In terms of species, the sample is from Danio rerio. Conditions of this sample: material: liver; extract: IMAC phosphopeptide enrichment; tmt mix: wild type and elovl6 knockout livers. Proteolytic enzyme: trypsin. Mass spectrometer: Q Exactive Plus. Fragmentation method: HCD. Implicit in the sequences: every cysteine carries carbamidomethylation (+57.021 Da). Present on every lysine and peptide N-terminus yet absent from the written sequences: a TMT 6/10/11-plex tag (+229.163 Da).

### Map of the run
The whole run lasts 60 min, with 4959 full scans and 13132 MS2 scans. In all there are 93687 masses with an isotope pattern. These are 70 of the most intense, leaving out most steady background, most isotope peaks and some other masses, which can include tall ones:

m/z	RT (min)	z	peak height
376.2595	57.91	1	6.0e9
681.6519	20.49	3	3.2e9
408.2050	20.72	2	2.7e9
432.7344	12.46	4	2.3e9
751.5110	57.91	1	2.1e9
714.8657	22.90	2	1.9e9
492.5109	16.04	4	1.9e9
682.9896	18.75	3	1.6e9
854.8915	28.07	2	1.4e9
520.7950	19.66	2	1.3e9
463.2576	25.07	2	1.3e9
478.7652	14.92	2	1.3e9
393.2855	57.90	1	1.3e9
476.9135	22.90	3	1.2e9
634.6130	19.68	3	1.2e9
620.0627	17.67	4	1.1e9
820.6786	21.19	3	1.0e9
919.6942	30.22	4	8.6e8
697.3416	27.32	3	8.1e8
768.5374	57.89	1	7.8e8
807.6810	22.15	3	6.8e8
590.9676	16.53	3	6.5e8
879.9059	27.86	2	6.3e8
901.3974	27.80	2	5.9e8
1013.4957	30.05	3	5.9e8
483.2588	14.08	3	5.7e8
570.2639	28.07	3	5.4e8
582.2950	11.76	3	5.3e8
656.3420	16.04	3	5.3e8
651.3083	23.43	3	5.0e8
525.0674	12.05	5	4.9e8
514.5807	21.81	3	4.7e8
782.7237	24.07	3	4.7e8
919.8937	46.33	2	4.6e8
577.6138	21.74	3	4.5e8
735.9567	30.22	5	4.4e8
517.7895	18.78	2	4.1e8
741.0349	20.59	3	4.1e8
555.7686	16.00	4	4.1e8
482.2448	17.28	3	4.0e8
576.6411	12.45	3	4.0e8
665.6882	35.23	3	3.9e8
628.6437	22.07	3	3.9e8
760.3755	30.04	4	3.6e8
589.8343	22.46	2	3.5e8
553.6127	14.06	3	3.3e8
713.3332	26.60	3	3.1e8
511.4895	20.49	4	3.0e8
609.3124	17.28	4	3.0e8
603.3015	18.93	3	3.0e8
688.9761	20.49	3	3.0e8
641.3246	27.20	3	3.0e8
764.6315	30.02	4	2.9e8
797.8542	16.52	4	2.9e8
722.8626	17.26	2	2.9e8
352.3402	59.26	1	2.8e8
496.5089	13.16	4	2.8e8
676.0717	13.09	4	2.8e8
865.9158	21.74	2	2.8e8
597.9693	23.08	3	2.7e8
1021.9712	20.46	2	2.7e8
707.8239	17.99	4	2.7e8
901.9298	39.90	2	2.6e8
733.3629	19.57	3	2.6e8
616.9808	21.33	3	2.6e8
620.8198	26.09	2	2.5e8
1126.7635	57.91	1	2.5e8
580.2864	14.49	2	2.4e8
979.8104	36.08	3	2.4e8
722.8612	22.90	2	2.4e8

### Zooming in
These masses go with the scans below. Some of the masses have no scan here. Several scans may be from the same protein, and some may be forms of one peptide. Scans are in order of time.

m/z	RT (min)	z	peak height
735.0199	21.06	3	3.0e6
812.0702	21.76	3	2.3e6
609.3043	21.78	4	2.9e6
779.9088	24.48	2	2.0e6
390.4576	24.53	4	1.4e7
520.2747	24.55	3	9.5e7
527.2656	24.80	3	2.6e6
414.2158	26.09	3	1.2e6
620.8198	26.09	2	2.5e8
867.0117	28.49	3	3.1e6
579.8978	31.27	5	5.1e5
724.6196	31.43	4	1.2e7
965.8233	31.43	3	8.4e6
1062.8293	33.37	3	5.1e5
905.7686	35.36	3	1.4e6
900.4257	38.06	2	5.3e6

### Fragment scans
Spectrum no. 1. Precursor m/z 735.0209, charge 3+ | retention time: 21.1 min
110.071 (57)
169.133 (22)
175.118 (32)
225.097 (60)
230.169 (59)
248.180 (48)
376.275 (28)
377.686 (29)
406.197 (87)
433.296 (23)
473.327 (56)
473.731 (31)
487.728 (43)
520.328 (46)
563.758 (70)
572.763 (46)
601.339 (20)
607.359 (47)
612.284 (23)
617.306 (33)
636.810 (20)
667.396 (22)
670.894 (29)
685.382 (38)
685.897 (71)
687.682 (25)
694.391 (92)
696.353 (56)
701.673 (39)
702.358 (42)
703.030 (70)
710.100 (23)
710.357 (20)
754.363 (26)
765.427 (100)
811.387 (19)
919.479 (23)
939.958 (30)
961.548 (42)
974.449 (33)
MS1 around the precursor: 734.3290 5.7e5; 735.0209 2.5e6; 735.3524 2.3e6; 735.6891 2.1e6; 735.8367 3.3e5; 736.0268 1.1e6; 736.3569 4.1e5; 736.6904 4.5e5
Interpreted peaks:
765.43 y(6)
694.39 y(5)
230.17 whole tag
110.07 imm. H
607.36 y(4)
520.33 y(3)
572.76 b(9)-H3PO4++
702.36 prec-H3PO4+++
961.55 y(8)
376.28 y(1)
433.30 y(2)
Leading candidate: T[Phospho]GNN[Deamidated]HGYTSPVASSSGK (low) / T[Phospho]GN[Deamidated]NHGYTSPVASSSGK (very low) / TGNNHGY[Phospho]TSPVASSSGK isolated at M+1 (very low) / TGNNHGYTS[Phospho]PVASSSGK isolated at M+1 (very low)
Protein: RNA-binding protein 15 (rbm15, F1RCY7)

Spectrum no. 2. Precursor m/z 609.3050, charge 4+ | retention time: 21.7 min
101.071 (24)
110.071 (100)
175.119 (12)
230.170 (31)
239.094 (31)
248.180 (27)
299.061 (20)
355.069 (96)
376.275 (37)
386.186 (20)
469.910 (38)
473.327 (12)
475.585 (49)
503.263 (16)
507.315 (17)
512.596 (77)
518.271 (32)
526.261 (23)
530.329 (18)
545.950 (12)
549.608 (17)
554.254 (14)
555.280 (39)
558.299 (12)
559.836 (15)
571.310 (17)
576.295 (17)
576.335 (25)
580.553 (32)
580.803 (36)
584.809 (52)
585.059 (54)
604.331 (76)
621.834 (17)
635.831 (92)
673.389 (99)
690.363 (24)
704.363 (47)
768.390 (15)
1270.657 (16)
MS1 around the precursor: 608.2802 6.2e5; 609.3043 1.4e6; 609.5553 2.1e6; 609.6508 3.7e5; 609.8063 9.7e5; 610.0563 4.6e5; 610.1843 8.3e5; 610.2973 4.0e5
Interpreted peaks:
110.07 imm. H
673.39 y(4)-H3PO4
635.83 b(10)++
512.60 b(12)+++
585.06 prec-H3PO4++++ iso1
584.81 prec-H3PO4++++
704.36 b(11)++
555.28 b(13)+++
469.91 b(11)+++
376.28 y(1)
230.17 whole tag
576.34 y(3)-H3PO4
101.07 imm. Q
386.19 y(4)++
507.32 y(2)
571.31 b(9)++
1270.66 b(10)
768.39 b(12)++
Leading candidate: RGELNEGVGEHQQPS[Phospho]MK (very high)
Protein: EF-hand domain family, member D2 (efhd2, Q1LVD7)

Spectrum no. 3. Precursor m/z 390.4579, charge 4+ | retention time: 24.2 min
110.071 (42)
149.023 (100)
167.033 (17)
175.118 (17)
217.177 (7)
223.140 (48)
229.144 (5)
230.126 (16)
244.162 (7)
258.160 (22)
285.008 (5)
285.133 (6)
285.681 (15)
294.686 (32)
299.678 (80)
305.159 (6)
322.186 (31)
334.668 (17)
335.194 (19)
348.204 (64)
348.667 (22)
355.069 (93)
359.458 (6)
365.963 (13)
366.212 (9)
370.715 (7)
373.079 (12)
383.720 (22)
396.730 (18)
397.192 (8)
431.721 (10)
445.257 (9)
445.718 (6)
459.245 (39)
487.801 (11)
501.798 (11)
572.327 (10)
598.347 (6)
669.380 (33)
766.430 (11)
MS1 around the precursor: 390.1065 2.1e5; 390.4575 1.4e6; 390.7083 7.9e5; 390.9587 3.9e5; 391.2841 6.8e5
Interpreted peaks:
299.68 b(3)-H3PO4++
348.20 b(4)-H3PO4++
110.07 imm. H
459.25 y(3)
669.38 y(5)
322.19 y(2)
258.16 b(2)++
348.67 b(3)++
383.72 y(6)++
335.19 y(5)++
396.73 b(5)-H3PO4++
175.12 y(1)
230.13 y(3)++
365.96 prec-H3PO4++++
766.43 y(6)
501.80 b(7)-H3PO4++
572.33 y(4)
366.21 prec-H3PO4++++ iso1
445.26 b(6)-H3PO4++
397.19 b(4)++
285.13 int. HF
305.16 y(2)-NH3
445.72 b(5)++
598.35 b(3)-H3PO4
Leading candidate: ERT[Phospho]PPPLHFR (very high)
Protein: RNA-binding protein 15 (rbm15, F1RCY7)

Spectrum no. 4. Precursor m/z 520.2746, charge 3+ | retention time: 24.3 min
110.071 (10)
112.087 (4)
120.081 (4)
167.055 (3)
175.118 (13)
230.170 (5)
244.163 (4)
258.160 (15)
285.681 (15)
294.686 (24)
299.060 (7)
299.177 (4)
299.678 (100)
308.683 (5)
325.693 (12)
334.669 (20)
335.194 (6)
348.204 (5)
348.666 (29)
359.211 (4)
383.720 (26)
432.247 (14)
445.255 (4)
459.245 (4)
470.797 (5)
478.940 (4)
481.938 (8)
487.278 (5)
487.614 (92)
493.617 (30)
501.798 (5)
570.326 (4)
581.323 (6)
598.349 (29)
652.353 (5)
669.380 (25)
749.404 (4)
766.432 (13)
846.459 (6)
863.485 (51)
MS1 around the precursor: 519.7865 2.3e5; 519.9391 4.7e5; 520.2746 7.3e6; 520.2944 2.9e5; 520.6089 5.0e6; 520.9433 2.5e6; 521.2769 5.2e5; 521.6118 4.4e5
Same neutral mass as scan 3, at another charge and at about the same time. Recurring here: that scan's b(2)++, b(3)++, y(1), y(3), y(5), y(5)++, y(6) and y(6)++.
Interpreted peaks:
299.68 b(3)-H3PO4++
487.61 prec-H3PO4+++
863.49 y(7)
598.35 b(3)-H3PO4
348.67 b(3)++
383.72 y(6)++
669.38 y(5)
258.16 b(2)++
432.25 y(7)++
766.43 y(6)
175.12 y(1)
110.07 imm. H
846.46 y(7)-NH3
335.19 y(5)++
652.35 y(5)-NH3
501.80 b(7)-H3PO4++
230.17 whole tag
348.20 b(4)-H3PO4++
459.25 y(3)
570.33 b(8)-H3PO4++
112.09 imm. R-NH3
749.40 y(6)-NH3
445.26 b(6)-H3PO4++
120.08 imm. F
359.21 b(1)
Leading candidate: ERT[Phospho]PPPLHFR (very high)
Protein: RNA-binding protein 15 (rbm15, F1RCY7)

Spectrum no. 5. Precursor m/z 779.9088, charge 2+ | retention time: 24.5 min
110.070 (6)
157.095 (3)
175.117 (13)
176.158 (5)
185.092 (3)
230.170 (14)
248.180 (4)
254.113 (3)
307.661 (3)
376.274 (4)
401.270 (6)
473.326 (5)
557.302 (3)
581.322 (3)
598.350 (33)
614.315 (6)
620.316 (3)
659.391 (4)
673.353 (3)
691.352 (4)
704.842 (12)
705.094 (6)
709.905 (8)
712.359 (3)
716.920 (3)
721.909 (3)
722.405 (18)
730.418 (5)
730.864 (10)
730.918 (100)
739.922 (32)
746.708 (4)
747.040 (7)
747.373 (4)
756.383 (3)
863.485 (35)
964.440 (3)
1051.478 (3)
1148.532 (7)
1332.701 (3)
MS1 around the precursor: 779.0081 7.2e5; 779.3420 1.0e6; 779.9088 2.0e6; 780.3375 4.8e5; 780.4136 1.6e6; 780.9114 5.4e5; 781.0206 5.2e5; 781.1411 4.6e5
Interpreted peaks:
730.92 prec-H3PO4++
863.49 y(7)
598.35 b(3)-H3PO4
230.17 whole tag
175.12 y(1)
110.07 imm. H
Leading candidate: ERT[Phospho]PPPLHFR (low)
Protein: RNA-binding protein 15 (rbm15, F1RCY7), if the peptide is right

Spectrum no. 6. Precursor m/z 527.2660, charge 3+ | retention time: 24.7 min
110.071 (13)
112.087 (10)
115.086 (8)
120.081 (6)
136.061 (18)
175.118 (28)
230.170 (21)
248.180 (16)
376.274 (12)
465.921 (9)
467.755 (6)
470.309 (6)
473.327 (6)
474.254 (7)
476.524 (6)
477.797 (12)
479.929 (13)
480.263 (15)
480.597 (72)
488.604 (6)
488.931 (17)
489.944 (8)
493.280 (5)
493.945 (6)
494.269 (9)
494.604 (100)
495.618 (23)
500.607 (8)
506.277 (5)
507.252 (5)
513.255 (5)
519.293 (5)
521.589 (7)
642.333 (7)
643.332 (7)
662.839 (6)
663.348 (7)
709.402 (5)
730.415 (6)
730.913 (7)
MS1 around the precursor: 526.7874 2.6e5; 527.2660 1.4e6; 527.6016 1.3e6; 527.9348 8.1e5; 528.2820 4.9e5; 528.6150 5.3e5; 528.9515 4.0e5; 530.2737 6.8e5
Interpreted peaks: no assignments
Leading candidate: no peptide assigned

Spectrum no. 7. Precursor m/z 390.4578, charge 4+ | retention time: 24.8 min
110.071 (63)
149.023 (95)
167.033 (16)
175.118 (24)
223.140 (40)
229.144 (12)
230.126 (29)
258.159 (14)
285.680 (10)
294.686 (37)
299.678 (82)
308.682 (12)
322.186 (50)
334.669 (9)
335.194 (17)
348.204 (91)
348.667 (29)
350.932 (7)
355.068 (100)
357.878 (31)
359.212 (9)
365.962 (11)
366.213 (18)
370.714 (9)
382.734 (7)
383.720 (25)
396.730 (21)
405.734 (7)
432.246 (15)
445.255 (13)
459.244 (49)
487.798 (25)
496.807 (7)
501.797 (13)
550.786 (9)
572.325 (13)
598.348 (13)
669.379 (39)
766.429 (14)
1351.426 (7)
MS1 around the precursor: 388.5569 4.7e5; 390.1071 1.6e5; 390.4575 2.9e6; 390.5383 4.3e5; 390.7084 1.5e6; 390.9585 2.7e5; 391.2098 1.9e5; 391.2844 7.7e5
Same neutral mass as scan 4, in a different charge state. Recurring here: scan 4's b(3)++, y(1), y(3), y(5), y(5)++, y(6), y(6)++ and y(7)++.
Interpreted peaks:
348.20 b(4)-H3PO4++
299.68 b(3)-H3PO4++
110.07 imm. H
322.19 y(2)
459.24 y(3)
669.38 y(5)
230.13 y(3)++
348.67 b(3)++
383.72 y(6)++
175.12 y(1)
396.73 b(5)-H3PO4++
366.21 prec-H3PO4++++ iso1
335.19 y(5)++
432.25 y(7)++
258.16 b(2)++
766.43 y(6)
501.80 b(7)-H3PO4++
572.33 y(4)
445.26 b(6)-H3PO4++
598.35 b(3)-H3PO4
365.96 prec-H3PO4++++
359.21 b(1)
550.79 b(7)++
Leading candidate: ERT[Phospho]PPPLHFR (very high)
Protein: RNA-binding protein 15 (rbm15, F1RCY7)

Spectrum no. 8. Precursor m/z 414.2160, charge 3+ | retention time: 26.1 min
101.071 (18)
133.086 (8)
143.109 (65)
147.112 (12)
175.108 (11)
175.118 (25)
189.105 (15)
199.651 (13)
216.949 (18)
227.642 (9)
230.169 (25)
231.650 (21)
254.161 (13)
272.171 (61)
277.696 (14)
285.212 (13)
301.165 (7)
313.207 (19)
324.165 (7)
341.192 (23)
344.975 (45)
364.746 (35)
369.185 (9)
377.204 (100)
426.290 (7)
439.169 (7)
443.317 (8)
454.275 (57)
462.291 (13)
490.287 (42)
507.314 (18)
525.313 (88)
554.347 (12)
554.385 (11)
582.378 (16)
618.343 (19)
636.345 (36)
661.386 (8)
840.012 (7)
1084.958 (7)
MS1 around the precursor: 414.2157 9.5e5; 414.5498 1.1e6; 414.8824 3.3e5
Interpreted peaks:
377.20 b(1)
525.31 y(5)-H3PO4
272.17 y(2)
454.28 y(4)-H3PO4
490.29 b(2)
175.12 y(1)
230.17 whole tag
341.19 y(3)-H3PO4
618.34 b(3)
101.07 imm. Q
462.29 a(2)
254.16 y(2)-H2O
554.35 b(3)-CH4SO
227.64 y(4)-H3PO4++
439.17 y(3)
426.29 b(2)-CH4SO
Leading candidate: M[Oxidation]LQAIS[Phospho]PR (very high)
Protein: choline-phosphate cytidylyltransferase (pcyt1aa, A0A8M9Q8R8)

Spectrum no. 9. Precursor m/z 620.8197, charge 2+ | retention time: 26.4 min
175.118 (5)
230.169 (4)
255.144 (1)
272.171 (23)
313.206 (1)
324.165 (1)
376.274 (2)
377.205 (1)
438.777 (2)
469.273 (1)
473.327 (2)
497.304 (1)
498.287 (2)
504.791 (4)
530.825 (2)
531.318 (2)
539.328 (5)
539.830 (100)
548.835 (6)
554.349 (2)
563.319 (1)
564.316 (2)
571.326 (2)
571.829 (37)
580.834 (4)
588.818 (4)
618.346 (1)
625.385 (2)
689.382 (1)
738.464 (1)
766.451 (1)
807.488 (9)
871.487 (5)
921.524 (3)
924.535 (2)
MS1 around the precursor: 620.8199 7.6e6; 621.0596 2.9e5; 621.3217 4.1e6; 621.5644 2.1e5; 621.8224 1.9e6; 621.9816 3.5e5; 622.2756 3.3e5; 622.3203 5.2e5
Same neutral mass as scan 8, in a different charge state and at about the same time. The peaks in common include that scan's b(1), b(3), y(1) and y(2).
Interpreted peaks:
571.83 prec-H3PO4++
272.17 y(2)
175.12 y(1)
871.49 b(6)-H3PO4
588.82 prec-CH4SO++
230.17 whole tag
625.39 b(4)-CH4SO
554.35 b(3)-CH4SO
766.45 y(7)-H3PO4
377.21 b(1)
738.46 b(5)-CH4SO
255.14 y(2)-NH3
618.35 b(3)
689.38 b(4)
Leading candidate: M[Oxidation]LQAIS[Phospho]PR (very high)
Protein: choline-phosphate cytidylyltransferase (pcyt1aa, A0A8M9Q8R8)

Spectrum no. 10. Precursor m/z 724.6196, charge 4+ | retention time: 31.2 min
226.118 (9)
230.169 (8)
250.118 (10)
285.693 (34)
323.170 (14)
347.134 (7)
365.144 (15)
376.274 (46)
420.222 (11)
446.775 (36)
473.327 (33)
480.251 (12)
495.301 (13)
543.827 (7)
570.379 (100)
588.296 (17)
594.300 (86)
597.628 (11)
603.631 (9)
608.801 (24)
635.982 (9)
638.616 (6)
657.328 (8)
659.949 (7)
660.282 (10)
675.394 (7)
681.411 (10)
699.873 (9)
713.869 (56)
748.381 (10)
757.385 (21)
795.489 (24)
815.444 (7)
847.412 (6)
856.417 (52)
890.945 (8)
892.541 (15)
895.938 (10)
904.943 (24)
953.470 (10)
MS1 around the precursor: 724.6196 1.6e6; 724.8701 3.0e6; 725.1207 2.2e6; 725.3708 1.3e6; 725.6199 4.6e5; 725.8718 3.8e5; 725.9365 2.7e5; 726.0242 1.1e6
Interpreted peaks:
570.38 y(3)
713.87 b(10)++
856.42 b(13)-H3PO4++
376.27 y(1)
446.78 y(6)++
285.69 y(3)++
473.33 y(2)
795.49 y(5)
608.80 b(8)++
904.94 y(14)++
757.39 b(11)++
892.54 y(6)
323.17 int. PPQ
495.30 y(7)++
480.25 b(6)++
420.22 int. PPPQ
748.38 b(11)-H2O++
953.47 b(15)-H3PO4++
681.41 y(4)-NH3
226.12 int. PQ
230.17 whole tag
657.33 b(9)++
543.83 y(8)++
Leading candidate: ELSREDQEPLSES[Phospho]PPPPQPPK (high) / ELSREDQEPLS[Phospho]ESPPPPQPPK (very low)
Same sequence; the site is what is uncertain.
Protein: Tyrosine-protein phosphatase non-receptor type (ptpn2b, Q803R3)

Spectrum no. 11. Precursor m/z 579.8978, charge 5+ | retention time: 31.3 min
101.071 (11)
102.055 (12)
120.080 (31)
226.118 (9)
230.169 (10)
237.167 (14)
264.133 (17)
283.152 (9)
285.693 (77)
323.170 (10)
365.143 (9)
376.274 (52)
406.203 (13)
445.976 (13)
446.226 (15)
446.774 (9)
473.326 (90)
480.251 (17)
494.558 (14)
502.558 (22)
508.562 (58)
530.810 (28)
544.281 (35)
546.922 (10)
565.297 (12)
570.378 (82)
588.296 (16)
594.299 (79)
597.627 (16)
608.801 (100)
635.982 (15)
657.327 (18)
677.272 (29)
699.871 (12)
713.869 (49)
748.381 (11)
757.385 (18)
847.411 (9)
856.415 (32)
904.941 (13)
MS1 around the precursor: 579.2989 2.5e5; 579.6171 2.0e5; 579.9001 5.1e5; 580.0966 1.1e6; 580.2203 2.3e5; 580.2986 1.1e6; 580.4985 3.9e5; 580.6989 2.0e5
The same neutral mass as scan 10, in a different charge state and at about the same time. Recurring here: scan 10's b(9)++, b(10)++, b(11)++, y(1), y(2), y(3), y(3)++ and y(6)++.
Interpreted peaks:
608.80 b(8)++
473.33 y(2)
570.38 y(3)
285.69 y(3)++
376.27 y(1)
713.87 b(10)++
544.28 b(7)++
856.42 b(13)-H3PO4++
757.39 b(11)++
657.33 b(9)++
480.25 b(6)++
237.17 y(2)++
102.06 imm. E
748.38 b(11)-H2O++
101.07 imm. Q
323.17 int. PPQ
230.17 whole tag
226.12 int. PQ
446.77 y(6)++
Leading candidate: ELSREDQEPLSES[Phospho]PPPPQPPK (high) / ELSREDQEPLS[Phospho]ESPPPPQPPK (very low)
Same sequence; the site is what is uncertain.
Protein: Tyrosine-protein phosphatase non-receptor type (ptpn2b, Q803R3)

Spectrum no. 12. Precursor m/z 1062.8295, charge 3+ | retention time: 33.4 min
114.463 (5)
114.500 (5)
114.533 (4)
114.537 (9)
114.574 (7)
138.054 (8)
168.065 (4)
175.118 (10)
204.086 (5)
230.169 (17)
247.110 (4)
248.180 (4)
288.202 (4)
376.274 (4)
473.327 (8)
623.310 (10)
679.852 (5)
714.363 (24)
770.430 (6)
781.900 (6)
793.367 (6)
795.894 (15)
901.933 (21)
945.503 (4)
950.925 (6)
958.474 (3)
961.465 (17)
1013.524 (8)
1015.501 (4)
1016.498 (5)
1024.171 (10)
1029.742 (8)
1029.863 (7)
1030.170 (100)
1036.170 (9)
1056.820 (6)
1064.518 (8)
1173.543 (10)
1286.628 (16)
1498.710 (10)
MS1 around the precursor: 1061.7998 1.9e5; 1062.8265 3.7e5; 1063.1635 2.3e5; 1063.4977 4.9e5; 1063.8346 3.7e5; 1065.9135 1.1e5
Interpreted peaks:
1030.17 prec-H3PO4+++
714.36 b(11)-H3PO4++
901.93 b(14)-H3PO4++
230.17 whole tag
961.47 b(7)
1286.63 y(12)
795.89 b(12)-H3PO4++
1173.54 y(11)
623.31 b(9)++
175.12 y(1)
1498.71 y(14)
1064.52 b(17)-H3PO4++
950.93 b(14)++
793.37 b(5)
1056.82 prec-H2O+++
679.85 b(10)++
958.47 b(15)-H3PO4++
Leading candidate: TNCTSPAQRLS[Phospho]YPDLPDANQTSPTSR (high)
Protein: Regulator of G-protein signaling 3 isoform X1 (rgs3b, A0AB32TW72)

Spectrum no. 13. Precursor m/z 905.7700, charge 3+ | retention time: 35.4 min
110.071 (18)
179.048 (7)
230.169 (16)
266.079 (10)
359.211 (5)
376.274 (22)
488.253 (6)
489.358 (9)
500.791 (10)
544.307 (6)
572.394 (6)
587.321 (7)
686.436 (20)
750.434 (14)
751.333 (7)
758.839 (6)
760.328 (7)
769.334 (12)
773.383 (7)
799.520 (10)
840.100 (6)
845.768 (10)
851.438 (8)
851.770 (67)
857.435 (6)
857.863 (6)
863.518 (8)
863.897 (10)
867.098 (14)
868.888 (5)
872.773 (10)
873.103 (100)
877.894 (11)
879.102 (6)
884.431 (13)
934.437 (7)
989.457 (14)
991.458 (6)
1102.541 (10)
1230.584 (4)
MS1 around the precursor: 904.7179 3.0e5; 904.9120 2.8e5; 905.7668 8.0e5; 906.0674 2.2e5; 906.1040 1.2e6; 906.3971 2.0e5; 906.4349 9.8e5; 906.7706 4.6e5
Interpreted peaks:
873.10 prec-H3PO4+++
376.27 y(1)
686.44 y(4)-CH4SO
110.07 imm. H
230.17 whole tag
750.43 y(4)
989.46 b(7)
884.43 prec-CH4SO+++
877.89 b(14)-H3PO4++
500.79 y(6)++
799.52 y(5)-CH4SO
1102.54 b(8)
489.36 y(2)
863.52 y(5)
773.38 b(5)
934.44 b(15)-H3PO4++
587.32 b(3)
544.31 y(7)++
991.46 b(16)-H3PO4++
572.39 y(3)-CH4SO
488.25 b(2)
359.21 b(1)
Leading candidate: EEVGESELTES[Phospho]ESHLNM[Oxidation]LK (moderate) / EEVGESELT[Phospho]ESESHLNM[Oxidation]LK (very low) / EEVGESELTESES[Phospho]HLNM[Oxidation]LK (very low)
Same sequence; the site is what is uncertain.
Protein: Cationic amino acid transporter 2 (slc7a2, Q5PR34)

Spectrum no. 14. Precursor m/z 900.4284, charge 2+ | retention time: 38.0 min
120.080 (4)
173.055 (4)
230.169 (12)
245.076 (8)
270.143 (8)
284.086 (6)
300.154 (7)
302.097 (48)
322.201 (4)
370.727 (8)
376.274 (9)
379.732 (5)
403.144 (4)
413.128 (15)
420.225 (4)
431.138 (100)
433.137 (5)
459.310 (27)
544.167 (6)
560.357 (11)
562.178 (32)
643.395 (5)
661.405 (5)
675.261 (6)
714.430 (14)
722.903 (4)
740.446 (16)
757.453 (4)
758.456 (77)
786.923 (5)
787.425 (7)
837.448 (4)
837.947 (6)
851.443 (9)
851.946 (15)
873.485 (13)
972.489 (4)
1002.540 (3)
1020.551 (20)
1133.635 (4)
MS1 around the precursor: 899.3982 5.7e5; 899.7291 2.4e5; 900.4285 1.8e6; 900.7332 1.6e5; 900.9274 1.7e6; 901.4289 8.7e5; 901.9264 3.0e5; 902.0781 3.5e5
Interpreted peaks: no assignments
Leading candidate: not identified

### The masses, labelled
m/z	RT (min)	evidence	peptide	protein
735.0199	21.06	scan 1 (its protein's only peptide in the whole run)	T[Phospho]GNN[Deamidated]HGYTSPVASSSGK (modification uncertain)	rbm15 (rests on one peptide)
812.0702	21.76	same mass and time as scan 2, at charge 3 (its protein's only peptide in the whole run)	RGELNEGVGEHQQPS[Phospho]MK	efhd2 (rests on one peptide)
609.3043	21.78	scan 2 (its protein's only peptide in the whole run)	RGELNEGVGEHQQPS[Phospho]MK	efhd2 (rests on one peptide)
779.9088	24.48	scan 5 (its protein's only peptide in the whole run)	ERT[Phospho]PPPLHFR (uncertain)	rbm15, if the peptide is right (rests on one peptide)
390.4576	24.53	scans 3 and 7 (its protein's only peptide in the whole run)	ERT[Phospho]PPPLHFR	rbm15 (rests on one peptide)
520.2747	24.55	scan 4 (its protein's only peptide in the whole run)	ERT[Phospho]PPPLHFR	rbm15 (rests on one peptide)
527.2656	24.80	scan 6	unknown	-
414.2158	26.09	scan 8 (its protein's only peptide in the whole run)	M[Oxidation]LQAIS[Phospho]PR	pcyt1aa (rests on one peptide)
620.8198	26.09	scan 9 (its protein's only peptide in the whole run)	M[Oxidation]LQAIS[Phospho]PR	pcyt1aa (rests on one peptide)
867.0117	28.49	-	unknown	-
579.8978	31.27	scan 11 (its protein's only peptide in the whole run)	ELSREDQEPLSES[Phospho]PPPPQPPK (site uncertain)	ptpn2b (rests on one peptide)
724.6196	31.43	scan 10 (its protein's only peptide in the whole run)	ELSREDQEPLSES[Phospho]PPPPQPPK (site uncertain)	ptpn2b (rests on one peptide)
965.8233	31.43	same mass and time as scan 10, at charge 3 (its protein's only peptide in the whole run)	ELSREDQEPLSES[Phospho]PPPPQPPK (site uncertain)	ptpn2b (rests on one peptide)
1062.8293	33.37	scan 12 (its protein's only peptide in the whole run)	TNCTSPAQRLS[Phospho]YPDLPDANQTSPTSR	rgs3b (rests on one peptide)
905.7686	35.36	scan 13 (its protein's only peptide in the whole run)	EEVGESELTES[Phospho]ESHLNM[Oxidation]LK (site uncertain)	slc7a2 (rests on one peptide)
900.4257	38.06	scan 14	unknown	-

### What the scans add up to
- Scans 1, 3, 4 and 7: 2 peptides of RNA-binding protein 15 (rbm15, F1RCY7). These scans cover residues 78-94 and 496-505 of its 853 residues. Scan 5 may belong here too.